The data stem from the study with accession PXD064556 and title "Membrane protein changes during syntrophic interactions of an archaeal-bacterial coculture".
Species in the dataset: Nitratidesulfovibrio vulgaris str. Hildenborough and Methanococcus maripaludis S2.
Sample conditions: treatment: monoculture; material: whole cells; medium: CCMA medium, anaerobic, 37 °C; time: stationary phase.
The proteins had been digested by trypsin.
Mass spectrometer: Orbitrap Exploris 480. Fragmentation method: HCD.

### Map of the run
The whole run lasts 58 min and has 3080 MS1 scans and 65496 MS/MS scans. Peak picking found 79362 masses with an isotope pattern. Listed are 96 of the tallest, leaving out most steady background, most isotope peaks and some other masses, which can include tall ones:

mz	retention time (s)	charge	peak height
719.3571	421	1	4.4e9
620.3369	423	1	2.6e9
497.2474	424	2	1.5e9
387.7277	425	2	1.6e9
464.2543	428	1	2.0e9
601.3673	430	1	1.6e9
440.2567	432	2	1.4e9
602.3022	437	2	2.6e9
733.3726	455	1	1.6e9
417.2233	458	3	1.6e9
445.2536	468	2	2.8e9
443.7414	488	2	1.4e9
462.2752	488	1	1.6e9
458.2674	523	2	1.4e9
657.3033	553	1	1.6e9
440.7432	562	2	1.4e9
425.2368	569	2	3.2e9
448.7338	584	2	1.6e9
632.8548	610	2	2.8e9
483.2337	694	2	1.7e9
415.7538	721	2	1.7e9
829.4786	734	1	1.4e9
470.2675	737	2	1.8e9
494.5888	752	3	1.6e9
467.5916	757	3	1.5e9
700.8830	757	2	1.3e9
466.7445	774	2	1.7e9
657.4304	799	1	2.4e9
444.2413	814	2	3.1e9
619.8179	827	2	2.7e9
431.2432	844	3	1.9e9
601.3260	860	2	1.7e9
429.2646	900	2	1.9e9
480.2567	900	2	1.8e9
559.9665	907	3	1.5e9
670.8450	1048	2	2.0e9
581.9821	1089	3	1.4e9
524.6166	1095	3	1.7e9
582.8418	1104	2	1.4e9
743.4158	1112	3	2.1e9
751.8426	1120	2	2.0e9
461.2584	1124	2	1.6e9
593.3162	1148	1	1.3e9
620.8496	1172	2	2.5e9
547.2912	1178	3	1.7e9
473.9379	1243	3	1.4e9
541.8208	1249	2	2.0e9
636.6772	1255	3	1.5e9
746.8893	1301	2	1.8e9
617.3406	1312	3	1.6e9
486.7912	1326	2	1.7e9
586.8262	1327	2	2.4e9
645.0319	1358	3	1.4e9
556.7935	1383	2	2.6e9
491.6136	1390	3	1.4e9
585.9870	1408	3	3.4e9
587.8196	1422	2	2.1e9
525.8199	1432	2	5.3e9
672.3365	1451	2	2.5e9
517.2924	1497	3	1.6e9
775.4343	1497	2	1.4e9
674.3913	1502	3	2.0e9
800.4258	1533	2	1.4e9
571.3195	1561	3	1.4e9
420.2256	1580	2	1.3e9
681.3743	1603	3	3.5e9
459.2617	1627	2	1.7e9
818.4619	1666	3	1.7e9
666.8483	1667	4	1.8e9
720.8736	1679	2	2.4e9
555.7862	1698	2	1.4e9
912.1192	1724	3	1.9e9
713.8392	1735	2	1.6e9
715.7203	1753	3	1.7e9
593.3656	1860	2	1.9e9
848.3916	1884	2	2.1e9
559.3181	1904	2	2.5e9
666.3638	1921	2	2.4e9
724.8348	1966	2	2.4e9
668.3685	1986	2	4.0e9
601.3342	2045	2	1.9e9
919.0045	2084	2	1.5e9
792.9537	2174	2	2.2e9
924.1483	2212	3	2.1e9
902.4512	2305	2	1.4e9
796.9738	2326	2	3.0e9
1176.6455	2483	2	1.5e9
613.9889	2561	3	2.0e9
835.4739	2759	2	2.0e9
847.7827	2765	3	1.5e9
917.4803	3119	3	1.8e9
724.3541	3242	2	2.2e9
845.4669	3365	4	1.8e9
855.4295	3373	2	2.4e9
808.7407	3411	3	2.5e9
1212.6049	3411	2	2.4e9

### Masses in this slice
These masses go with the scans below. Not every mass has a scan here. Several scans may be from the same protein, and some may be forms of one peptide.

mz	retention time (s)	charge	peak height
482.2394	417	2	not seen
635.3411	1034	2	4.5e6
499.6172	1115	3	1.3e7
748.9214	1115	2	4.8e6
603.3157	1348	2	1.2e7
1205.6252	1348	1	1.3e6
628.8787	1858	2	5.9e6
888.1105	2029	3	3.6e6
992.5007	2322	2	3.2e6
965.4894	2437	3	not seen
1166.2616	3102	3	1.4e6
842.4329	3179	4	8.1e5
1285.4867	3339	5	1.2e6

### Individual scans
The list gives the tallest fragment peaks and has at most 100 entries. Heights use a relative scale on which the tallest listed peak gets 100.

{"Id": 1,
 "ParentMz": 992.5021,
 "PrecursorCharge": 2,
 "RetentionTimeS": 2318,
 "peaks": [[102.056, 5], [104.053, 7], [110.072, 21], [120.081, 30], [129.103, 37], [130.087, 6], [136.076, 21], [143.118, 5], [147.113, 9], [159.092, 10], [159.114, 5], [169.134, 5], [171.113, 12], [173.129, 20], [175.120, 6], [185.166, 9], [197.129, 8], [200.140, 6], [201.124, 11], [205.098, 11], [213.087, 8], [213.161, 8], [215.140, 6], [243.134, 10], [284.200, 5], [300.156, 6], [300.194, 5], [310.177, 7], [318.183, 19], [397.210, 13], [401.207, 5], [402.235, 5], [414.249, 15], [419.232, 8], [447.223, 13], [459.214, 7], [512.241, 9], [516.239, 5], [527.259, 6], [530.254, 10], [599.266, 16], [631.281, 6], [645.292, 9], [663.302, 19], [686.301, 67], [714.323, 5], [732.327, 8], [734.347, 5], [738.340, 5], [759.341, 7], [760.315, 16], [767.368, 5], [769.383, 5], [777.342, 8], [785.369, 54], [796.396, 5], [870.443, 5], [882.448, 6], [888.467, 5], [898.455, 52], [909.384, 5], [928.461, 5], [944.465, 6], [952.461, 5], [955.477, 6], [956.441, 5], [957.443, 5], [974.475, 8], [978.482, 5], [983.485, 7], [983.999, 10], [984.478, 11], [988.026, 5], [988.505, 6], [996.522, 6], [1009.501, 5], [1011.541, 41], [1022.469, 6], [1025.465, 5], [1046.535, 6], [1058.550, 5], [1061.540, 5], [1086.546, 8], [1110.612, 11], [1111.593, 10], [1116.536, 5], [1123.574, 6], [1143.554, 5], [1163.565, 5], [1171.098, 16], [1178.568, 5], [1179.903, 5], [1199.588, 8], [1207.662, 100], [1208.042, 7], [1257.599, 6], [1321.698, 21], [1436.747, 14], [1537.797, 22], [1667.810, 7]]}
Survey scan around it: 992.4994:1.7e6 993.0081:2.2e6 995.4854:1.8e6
Fragment assignments: 147.113 y1, 310.177 y2, 397.210 y3, 512.241 y4, 599.266 y5, 686.301 y6, 785.369 y7, 898.455 y8, 1011.541 y9, 1110.612 y10, 1207.662 y11, 1321.698 y12, 1436.747 y13, 1537.797 y14, 769.383 y14++, 205.098 b2, 318.183 b3, 447.223 b4, 663.302 b6, 777.342 b7, 1086.546 b10, 129.103 y1-H2O, 130.087 y1-NH3, 767.368 y7-H2O, 645.292 b6-H2O, 759.341 b7-H2O, 760.315 b7-NH3, 956.441 b9-NH3, 419.232 a4, 1058.550 a10, 983.485 precursor-H2O++, 983.999 precursor-NH3++, 143.118 GL-CO internal, 169.134 PV-CO internal, 171.113 GL internal, 185.166 VL-CO internal, 197.129 PV internal, 213.161 VL internal, 215.140 LE-CO internal, 243.134 LE internal, 300.156 GLE internal, 300.194 LVS internal, 401.207 GLET internal, 459.214 LETD internal, 102.056 imm(E), 120.081 imm(F), 136.076 imm(Y), 957.443 b9-NH3 M+1
Plausible peptides: {"FGLETDNPVLLVSSDSYK": "very high"}
From: GH3 auxin-responsive promoter (MMP0458, Q6M015)

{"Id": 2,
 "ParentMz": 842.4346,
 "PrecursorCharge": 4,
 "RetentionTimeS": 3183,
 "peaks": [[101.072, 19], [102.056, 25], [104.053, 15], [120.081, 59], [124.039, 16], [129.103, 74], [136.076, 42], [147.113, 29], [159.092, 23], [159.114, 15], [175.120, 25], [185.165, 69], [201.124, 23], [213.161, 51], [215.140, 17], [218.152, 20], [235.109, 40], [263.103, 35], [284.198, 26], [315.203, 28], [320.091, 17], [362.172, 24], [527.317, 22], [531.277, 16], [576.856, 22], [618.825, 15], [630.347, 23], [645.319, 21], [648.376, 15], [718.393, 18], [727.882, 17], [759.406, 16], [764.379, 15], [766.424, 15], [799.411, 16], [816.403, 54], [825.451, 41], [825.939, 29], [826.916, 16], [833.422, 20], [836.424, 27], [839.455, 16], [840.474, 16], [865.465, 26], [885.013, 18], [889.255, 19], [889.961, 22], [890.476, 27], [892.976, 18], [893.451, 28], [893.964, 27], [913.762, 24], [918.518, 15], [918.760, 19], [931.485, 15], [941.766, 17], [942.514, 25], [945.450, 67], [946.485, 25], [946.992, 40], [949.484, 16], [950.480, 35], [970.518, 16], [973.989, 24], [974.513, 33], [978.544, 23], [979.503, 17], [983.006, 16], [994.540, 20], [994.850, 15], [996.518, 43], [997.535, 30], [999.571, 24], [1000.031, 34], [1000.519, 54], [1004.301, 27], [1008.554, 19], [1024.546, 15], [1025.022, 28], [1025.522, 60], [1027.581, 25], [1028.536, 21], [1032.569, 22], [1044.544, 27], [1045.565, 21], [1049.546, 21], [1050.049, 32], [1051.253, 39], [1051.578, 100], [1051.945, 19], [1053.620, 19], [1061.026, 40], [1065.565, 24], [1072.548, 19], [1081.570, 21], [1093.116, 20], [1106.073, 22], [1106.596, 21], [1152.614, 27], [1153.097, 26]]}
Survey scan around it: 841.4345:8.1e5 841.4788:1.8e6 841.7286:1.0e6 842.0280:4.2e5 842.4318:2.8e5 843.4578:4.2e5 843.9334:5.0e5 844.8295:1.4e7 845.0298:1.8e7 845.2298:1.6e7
Fragment assignments: no assignments
Plausible peptides: no reliable match

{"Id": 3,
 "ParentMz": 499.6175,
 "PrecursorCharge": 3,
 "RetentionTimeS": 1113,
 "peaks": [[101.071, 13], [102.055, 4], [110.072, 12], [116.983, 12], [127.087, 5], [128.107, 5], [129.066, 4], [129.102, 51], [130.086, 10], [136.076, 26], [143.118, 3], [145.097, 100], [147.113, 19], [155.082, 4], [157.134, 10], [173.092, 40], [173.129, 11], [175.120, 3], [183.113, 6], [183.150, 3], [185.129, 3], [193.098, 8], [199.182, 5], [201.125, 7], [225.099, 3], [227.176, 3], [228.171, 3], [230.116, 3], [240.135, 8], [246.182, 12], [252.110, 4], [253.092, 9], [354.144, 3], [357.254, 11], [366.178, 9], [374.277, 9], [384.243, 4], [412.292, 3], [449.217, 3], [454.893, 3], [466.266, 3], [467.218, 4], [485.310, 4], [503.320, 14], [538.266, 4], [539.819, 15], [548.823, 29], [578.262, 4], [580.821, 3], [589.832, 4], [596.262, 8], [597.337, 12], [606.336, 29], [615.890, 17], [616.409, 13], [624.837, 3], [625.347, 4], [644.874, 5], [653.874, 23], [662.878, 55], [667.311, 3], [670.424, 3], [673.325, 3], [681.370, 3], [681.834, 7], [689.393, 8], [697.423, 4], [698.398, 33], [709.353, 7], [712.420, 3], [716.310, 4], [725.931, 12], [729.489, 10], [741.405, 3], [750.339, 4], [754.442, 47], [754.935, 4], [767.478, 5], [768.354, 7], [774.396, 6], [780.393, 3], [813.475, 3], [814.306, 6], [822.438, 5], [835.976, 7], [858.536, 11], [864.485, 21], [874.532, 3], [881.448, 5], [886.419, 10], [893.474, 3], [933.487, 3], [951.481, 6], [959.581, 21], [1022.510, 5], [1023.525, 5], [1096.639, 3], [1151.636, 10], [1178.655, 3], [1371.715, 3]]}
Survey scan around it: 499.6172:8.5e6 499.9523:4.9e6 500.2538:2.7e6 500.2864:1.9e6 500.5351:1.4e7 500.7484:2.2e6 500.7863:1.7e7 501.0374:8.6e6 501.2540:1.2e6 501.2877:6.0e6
Fragment assignments: 147.113 y1, 246.182 y2, 374.277 y3, 503.320 y4, 616.409 y5, 729.489 y6, 858.536 y7, 959.581 y8, 1096.639 y9, 548.823 y9++, 606.336 y10++, 662.878 y11++, 698.398 y12++, 173.092 b2, 538.266 b5, 768.354 b7, 129.102 y1-H2O, 130.086 y1-NH3, 228.171 y2-H2O, 357.254 y3-NH3, 485.310 y4-H2O, 539.819 y9-H2O++, 597.337 y10-H2O++, 653.874 y11-H2O++, 689.393 y12-H2O++, 155.082 b2-H2O, 750.339 b7-H2O, 145.097 a2, 157.134 AI-CO internal, 185.129 AI internal, 199.182 LL-CO internal, 225.099 DH-CO internal, 227.176 LL internal, 253.092 DH internal, 354.144 DHT internal, 366.178 IDH internal, 102.055 imm(E), 110.072 imm(H)
Plausible peptides: {"TAIDHTELLEKVK": "very high"}
From: GH3 auxin-responsive promoter (MMP0458, Q6M015)

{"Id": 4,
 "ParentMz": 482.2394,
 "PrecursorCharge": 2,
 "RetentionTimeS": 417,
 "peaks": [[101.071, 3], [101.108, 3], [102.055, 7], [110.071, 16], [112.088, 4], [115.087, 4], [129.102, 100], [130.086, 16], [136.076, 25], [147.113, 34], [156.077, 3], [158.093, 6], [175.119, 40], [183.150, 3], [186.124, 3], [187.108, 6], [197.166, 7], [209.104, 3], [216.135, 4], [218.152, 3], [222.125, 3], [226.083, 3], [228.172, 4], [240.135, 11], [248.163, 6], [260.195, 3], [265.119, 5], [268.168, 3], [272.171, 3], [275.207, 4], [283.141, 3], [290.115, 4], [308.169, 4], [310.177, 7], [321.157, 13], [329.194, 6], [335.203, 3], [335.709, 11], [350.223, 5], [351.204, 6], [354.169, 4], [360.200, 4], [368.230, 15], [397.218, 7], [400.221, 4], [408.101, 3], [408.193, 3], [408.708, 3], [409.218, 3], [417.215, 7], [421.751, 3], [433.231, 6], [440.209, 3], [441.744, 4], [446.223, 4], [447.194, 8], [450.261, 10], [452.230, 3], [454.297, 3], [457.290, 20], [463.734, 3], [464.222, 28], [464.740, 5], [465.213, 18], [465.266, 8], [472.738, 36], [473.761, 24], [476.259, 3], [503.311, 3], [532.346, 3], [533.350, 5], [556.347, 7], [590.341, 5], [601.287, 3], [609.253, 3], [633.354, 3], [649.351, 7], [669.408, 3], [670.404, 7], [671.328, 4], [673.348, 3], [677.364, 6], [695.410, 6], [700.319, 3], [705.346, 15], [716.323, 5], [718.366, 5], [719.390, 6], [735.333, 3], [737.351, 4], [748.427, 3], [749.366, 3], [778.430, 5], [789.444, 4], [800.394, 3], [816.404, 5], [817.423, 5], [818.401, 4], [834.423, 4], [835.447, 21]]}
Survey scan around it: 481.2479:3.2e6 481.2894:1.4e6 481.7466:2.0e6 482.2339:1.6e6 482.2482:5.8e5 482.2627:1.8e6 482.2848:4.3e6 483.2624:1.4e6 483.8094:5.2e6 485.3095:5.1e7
Fragment assignments: no assignments
Plausible peptides: not identified

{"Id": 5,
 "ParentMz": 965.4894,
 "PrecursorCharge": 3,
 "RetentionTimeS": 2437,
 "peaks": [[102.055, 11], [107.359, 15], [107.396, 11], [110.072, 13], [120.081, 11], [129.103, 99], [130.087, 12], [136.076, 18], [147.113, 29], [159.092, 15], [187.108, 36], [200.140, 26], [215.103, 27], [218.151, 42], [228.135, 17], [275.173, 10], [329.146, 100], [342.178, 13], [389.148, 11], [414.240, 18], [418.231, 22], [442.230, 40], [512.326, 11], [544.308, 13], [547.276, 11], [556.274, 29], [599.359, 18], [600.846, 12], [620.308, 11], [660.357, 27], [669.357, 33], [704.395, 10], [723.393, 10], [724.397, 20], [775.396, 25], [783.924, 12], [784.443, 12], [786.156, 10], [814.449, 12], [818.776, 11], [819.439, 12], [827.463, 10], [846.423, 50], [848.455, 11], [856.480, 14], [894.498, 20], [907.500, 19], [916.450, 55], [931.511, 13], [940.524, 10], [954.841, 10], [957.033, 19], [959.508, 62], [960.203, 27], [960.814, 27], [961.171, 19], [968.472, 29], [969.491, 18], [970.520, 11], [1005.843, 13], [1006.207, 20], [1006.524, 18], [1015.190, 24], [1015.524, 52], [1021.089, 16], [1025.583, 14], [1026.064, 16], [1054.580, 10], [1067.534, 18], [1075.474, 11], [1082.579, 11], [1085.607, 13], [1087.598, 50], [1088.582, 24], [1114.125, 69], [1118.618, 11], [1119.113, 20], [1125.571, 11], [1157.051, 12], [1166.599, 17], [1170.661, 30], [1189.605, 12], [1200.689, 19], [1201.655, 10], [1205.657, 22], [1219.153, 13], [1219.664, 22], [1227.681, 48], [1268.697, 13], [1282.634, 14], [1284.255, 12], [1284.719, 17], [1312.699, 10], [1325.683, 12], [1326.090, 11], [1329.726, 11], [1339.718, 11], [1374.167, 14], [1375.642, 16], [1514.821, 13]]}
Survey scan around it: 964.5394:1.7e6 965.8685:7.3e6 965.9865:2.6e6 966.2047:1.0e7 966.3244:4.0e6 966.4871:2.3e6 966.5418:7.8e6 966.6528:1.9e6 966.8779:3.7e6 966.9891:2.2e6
Fragment assignments: no assignments
Plausible peptides: unidentified
Part of the spectrum fits: DVNINIGEKVSVLNAEIKLADIEAEAK, 3+, precursor 965.87. Ions: 147.113 y1, 215.103 b2, 218.151 y2, 329.146 b3, 418.231 y4, 442.230 b4, 547.276 y5, 556.274 b5, 660.357 y6, 669.357 b6, 846.423 y8, 959.508 y9, 1082.579 b10, 1087.598 y10, 1200.689 y11, 1329.726 y12

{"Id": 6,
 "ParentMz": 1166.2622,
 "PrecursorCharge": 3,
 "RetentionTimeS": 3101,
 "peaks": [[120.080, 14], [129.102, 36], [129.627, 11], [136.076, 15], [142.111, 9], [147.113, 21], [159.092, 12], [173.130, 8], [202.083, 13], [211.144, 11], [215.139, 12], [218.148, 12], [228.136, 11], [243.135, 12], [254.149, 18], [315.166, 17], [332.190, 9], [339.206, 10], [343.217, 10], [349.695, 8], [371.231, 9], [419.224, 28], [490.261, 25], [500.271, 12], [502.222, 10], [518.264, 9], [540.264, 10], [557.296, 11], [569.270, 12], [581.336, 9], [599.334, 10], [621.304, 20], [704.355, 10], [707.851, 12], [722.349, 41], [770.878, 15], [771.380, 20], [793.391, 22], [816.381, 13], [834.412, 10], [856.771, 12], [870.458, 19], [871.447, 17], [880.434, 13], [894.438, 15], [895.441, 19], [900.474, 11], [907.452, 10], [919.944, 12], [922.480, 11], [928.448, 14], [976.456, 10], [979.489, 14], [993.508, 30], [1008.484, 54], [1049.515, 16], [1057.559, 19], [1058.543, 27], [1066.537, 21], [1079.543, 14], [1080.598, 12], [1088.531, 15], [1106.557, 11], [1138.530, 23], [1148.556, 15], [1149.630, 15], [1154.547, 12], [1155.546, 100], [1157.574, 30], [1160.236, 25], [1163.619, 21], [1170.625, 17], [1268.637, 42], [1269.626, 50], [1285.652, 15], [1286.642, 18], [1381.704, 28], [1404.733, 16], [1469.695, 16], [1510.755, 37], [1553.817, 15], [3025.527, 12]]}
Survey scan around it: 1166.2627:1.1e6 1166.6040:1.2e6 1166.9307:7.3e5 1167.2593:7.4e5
Fragment assignments: no assignments
Plausible peptides: none found

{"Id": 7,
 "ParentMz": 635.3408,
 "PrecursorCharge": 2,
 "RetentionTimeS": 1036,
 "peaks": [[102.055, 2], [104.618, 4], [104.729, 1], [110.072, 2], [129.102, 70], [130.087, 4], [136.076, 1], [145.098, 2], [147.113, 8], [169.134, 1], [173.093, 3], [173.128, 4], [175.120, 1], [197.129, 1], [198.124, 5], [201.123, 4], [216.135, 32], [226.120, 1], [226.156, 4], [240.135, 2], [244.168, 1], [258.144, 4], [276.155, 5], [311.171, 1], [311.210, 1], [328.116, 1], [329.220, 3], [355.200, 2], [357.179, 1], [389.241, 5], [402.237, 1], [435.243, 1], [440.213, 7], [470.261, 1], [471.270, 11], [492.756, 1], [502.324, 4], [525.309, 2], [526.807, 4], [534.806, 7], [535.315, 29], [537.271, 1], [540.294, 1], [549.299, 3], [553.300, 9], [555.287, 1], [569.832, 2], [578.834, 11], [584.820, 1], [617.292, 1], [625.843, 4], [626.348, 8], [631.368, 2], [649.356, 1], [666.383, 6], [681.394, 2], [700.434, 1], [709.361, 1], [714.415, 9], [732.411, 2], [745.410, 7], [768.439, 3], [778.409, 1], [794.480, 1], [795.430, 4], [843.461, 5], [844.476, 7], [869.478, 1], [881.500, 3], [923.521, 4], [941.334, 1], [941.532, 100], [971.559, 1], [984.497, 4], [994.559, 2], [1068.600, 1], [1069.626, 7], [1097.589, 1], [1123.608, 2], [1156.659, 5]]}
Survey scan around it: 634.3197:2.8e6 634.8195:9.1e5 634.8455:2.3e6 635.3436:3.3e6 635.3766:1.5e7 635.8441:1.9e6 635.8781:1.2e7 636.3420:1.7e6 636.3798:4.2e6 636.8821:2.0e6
Relative to scan 3, the neutral mass is about 227.16 Da lighter. Recurring here: scan 3's b2 and y1. Moved by the same mass: scan 3's y4 to 276.155 (y2 here), y5 to 389.241 (y3 here), y6 to 502.324 (y4 here), y7 to 631.368 (y5 here), y8 to 732.411 (y6 here).
Fragment assignments: 147.113 y1, 276.155 y2, 389.241 y3, 502.324 y4, 631.368 y5, 732.411 y6, 869.478 y7, 435.243 y7++, 984.497 y8, 492.756 y8++, 1097.589 y9, 549.299 y9++, 584.820 y10++, 173.093 b2, 129.102 y1-H2O, 130.087 y1-NH3, 258.144 y2-H2O, 714.415 y6-H2O, 540.294 y9-H2O++, 145.098 a2, 102.055 imm(E), 110.072 imm(H)
Plausible peptides: {"TAIDHTELLEK": "high"}
From: GH3 auxin-responsive promoter (MMP0458, Q6M015)

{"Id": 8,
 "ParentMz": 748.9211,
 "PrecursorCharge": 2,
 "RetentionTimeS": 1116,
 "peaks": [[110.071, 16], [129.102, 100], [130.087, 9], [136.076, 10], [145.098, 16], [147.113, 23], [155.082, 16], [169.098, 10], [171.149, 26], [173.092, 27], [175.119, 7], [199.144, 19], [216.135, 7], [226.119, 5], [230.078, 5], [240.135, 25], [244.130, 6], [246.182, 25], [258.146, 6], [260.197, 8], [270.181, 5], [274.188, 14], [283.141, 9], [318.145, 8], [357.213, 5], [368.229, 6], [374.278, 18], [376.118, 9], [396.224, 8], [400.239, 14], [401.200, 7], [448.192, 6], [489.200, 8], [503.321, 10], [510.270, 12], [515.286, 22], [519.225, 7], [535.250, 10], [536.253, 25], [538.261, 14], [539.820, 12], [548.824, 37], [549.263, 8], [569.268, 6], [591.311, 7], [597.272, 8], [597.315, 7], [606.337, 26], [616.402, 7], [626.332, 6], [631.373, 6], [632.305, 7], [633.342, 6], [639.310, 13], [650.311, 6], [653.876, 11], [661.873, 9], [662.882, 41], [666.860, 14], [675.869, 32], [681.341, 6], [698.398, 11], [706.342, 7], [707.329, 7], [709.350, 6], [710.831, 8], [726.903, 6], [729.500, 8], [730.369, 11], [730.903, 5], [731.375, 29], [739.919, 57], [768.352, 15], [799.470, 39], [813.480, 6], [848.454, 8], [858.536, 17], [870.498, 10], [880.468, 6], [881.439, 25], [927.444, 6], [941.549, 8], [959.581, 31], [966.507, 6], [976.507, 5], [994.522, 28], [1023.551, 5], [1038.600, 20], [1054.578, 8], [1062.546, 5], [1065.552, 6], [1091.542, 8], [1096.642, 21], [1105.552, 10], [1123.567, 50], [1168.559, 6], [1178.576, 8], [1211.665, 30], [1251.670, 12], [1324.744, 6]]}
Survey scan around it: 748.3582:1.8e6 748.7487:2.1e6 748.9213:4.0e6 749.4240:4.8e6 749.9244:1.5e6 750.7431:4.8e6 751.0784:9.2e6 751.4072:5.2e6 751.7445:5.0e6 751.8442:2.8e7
The same neutral mass as scan 3, at another charge and at about the same time. Recurring here: scan 3's y6, y7, y8, y9, y9++, y10++, y11++ and y12++.
Fragment assignments: 147.113 y1, 246.182 y2, 374.278 y3, 503.321 y4, 616.402 y5, 729.500 y6, 858.536 y7, 959.581 y8, 1096.642 y9, 548.824 y9++, 1211.665 y10, 606.337 y10++, 1324.744 y11, 662.882 y11++, 698.398 y12++, 173.092 b2, 401.200 b4, 538.261 b5, 639.310 b6, 768.352 b7, 881.439 b8, 994.522 b9, 1123.567 b10, 1251.670 b11, 626.332 b11++, 675.869 b12++, 129.102 y1-H2O, 130.087 y1-NH3, 539.820 y9-H2O++, 653.876 y11-H2O++, 155.082 b2-H2O, 976.507 b9-H2O, 1105.552 b10-H2O, 666.860 b12-H2O++, 145.098 a2, 510.270 a5, 739.919 precursor-H2O++, 240.135 EK-H2O internal, 258.146 EK internal, 357.213 EKV internal, 110.071 imm(H)
Plausible peptides: {"TAIDHTELLEKVK": "very high"}
From: GH3 auxin-responsive promoter (MMP0458, Q6M015)

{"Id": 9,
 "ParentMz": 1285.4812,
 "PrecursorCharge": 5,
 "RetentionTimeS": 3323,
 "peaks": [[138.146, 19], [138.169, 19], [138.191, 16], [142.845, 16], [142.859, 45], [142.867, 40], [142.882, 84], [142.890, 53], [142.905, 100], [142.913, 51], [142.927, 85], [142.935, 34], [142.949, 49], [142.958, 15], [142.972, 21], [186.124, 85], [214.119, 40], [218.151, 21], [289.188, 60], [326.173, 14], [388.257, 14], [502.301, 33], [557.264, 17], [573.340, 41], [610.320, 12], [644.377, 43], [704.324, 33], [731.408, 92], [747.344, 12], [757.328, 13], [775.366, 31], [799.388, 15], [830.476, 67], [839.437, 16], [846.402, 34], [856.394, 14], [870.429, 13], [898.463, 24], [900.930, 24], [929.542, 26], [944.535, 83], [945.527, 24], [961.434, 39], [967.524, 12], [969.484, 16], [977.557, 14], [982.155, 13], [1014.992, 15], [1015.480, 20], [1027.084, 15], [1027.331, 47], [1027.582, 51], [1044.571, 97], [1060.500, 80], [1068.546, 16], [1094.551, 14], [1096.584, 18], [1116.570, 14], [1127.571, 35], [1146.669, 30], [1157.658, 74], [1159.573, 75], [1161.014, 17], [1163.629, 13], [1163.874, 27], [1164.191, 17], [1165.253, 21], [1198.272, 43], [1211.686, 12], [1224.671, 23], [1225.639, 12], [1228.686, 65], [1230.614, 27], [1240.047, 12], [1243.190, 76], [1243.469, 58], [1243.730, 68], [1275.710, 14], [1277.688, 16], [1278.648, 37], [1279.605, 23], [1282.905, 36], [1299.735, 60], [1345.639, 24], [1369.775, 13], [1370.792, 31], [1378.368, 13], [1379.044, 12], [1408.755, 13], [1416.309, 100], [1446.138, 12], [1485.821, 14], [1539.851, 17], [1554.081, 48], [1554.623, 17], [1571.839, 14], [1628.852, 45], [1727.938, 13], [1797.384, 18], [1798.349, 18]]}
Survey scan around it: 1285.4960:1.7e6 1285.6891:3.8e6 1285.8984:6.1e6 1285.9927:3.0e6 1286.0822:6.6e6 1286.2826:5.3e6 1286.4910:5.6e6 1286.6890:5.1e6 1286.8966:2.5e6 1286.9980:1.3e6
Fragment assignments: no assignments
Plausible peptides: no confident match

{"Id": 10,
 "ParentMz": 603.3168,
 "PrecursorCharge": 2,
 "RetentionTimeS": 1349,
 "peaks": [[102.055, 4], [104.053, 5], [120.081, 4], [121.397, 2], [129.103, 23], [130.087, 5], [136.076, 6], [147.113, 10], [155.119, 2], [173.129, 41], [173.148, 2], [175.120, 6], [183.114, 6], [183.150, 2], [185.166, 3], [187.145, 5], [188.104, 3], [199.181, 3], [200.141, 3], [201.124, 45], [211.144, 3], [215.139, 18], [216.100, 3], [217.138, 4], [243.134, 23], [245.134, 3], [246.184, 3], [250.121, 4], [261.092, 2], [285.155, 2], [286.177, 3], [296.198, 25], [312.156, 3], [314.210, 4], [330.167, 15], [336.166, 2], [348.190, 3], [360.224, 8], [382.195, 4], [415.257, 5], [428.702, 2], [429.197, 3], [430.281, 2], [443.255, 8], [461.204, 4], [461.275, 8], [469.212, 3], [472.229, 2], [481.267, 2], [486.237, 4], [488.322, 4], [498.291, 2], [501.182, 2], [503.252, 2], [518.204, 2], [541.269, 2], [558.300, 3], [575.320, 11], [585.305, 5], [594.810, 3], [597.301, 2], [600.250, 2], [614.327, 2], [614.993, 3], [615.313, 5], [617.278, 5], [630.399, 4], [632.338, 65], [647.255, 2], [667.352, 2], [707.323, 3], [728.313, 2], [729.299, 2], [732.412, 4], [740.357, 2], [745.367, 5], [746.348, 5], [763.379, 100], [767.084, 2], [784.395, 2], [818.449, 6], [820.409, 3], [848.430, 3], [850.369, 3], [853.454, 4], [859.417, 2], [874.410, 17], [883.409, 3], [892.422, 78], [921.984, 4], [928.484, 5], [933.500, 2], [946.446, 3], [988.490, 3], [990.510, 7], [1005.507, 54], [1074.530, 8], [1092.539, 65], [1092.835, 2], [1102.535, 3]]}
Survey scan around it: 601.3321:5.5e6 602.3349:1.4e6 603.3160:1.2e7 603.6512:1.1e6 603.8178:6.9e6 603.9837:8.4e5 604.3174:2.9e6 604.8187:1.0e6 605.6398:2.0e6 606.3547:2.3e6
Fragment assignments: 147.113 y1, 246.184 y2, 360.224 y3, 461.275 y4, 575.320 y5, 632.338 y6, 763.379 y7, 382.195 y7++, 892.422 y8, 1005.507 y9, 503.252 y9++, 1092.539 y10, 201.124 b2, 314.210 b3, 443.255 b4, 745.367 b7, 129.103 y1-H2O, 130.087 y1-NH3, 614.327 y6-H2O, 615.313 y6-NH3, 746.348 y7-NH3, 874.410 y8-H2O, 988.490 y9-NH3, 1074.530 y10-H2O, 183.114 b2-H2O, 296.198 b3-H2O, 173.129 a2, 415.257 a4, 594.810 precursor-NH3++, 188.104 NT-CO internal, 215.139 LE-CO internal, 216.100 NT internal, 243.134 LE internal, 261.092 EM internal, 312.156 SLE-H2O internal, 330.167 SLE internal, 102.055 imm(E), 104.053 imm(M)
Plausible peptides: {"ISLEMGNTNVK": "very high"}
From: GH3 auxin-responsive promoter (MMP0458, Q6M015)

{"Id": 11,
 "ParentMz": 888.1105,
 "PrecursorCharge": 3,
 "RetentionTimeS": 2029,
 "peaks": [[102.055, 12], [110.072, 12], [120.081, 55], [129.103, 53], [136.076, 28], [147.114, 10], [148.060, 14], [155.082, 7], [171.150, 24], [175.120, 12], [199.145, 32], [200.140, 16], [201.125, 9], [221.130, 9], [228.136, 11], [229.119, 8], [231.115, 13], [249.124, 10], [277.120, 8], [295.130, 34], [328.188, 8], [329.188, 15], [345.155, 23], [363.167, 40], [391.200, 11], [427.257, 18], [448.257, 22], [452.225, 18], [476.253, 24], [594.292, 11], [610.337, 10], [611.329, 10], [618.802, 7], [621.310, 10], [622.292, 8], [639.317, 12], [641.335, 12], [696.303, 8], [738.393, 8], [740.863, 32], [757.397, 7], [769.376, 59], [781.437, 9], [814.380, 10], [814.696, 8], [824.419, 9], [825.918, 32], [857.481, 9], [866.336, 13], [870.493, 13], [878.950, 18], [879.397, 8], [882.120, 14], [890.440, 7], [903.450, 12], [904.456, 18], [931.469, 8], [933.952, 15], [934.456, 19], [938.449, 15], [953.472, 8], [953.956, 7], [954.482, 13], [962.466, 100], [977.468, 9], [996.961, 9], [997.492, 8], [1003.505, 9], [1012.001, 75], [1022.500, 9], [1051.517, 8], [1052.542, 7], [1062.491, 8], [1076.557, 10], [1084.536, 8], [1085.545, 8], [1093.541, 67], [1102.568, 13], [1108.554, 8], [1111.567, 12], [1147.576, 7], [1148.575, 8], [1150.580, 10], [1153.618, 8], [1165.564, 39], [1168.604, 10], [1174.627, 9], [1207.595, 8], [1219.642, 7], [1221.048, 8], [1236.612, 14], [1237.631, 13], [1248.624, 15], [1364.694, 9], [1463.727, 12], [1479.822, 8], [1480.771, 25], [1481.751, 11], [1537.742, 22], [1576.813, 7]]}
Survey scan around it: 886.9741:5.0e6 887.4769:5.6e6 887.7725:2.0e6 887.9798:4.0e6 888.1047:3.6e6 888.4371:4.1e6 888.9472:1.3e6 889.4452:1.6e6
Fragment assignments: 175.120 y1, 452.225 y3, 696.303 y5, 938.449 y7, 1051.517 y8, 1108.554 y9, 1165.564 y10, 1236.612 y11, 618.802 y11++, 740.863 y13++, 1537.742 y14, 769.376 y14++, 825.918 y15++, 890.440 y16++, 933.952 y17++, 962.466 y18++, 1012.001 y19++, 1093.541 y20++, 249.124 b2, 363.167 b3, 476.253 b4, 639.317 b5, 738.393 b6, 953.472 y18-H2O++, 953.956 y18-NH3++, 1084.536 y20-H2O++, 1248.624 y23-H2O++, 231.115 b2-H2O, 345.155 b3-H2O, 621.310 b5-H2O, 622.292 b5-NH3, 221.130 a2, 448.257 a4, 155.082 GP internal, 200.140 NL-CO internal, 228.136 NL internal, 391.200 NLY internal, 102.055 imm(E), 120.081 imm(F), 136.076 imm(Y), 934.456 y17++ M+1
Plausible peptides: {"FTNLYVGSEIGPFAGGINKEDNYR picked at isotope +1": "very high"}
From: GH3 auxin-responsive promoter (MMP0458, Q6M015)

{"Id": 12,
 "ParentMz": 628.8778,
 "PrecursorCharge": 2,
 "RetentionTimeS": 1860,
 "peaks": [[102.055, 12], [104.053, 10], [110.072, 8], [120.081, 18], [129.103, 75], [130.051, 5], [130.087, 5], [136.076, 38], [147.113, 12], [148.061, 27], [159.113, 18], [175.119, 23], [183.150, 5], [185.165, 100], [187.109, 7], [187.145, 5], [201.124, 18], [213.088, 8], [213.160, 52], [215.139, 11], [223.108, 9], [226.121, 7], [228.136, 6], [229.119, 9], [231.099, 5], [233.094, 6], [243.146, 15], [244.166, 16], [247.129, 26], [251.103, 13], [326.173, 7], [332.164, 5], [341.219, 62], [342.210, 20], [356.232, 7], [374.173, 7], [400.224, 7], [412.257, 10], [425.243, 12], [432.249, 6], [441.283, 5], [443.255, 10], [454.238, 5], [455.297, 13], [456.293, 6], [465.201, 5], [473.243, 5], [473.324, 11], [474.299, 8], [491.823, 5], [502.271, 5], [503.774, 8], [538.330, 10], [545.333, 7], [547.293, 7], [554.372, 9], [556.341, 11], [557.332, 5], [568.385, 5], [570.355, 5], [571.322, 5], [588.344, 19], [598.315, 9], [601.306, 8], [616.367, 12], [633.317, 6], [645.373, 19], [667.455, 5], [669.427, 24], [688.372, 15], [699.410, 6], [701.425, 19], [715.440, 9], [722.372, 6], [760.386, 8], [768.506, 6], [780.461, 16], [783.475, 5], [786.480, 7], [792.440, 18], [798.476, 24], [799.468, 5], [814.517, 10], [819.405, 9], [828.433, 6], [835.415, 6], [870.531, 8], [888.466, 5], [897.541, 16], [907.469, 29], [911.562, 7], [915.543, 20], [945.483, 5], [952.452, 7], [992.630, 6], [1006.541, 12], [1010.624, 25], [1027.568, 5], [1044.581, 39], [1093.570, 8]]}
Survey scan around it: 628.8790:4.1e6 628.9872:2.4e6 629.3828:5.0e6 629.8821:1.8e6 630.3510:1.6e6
Fragment assignments: 148.061 y1, 247.129 y2, 474.299 y4, 588.344 y5, 701.425 y6, 814.517 y7, 915.543 y8, 1044.581 y9, 213.160 b2, 443.255 b4, 556.341 b5, 669.427 b6, 783.475 b7, 911.562 b8, 456.293 b8++, 1010.624 b9, 130.051 y1-H2O, 229.119 y2-H2O, 571.322 y5-NH3, 342.210 y6-H2O++, 897.541 y8-H2O, 1027.568 y9-NH3, 425.243 b4-H2O, 538.330 b5-H2O, 992.630 b9-H2O, 185.165 a2, 356.232 INK internal, 441.283 NKVV internal, 102.055 imm(E)
Plausible peptides: {"LVETLINKVVE": "very high"}
From: Nucleoside triphosphate: 5'-deoxyadenosylcobinamide phosphate nucleotidyltransferase (cobY, Q6LYS3)
Probable second peptide in the scan: SVKPFEM[+15.9949]LTEMYAPPK, 3+, precursor 628.65. Ions: 147.113 y1, 187.109 b2, 244.166 y2, 341.219 y3, 412.257 b4, 688.372 b6, 835.415 b7

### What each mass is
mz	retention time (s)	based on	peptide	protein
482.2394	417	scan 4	unknown	-
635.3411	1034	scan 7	TAIDHTELLEK	GH3 auxin-responsive promoter (Q6M015)
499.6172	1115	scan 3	TAIDHTELLEKVK	GH3 auxin-responsive promoter (Q6M015)
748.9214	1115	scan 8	TAIDHTELLEKVK	GH3 auxin-responsive promoter (Q6M015)
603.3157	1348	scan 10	ISLEMGNTNVK	GH3 auxin-responsive promoter (Q6M015)
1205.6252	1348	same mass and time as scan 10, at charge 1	ISLEMGNTNVK	GH3 auxin-responsive promoter (Q6M015)
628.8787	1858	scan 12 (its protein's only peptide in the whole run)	LVETLINKVVE	cobY (rests on one peptide)
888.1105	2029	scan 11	FTNLYVGSEIGPFAGGINKEDNYR picked at isotope +1	GH3 auxin-responsive promoter (Q6M015)
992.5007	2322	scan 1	FGLETDNPVLLVSSDSYK	GH3 auxin-responsive promoter (Q6M015)
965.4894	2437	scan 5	unknown	-
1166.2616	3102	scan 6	unknown	-
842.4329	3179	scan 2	unknown	-
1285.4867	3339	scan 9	unknown	-

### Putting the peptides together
- Scans 1, 3, 7, 8, 10 and 11: 5 peptides of GH3 auxin-responsive promoter (MMP0458, Q6M015). These scans cover residues 309-332, 445-462 and 500-523 of its 548 residues.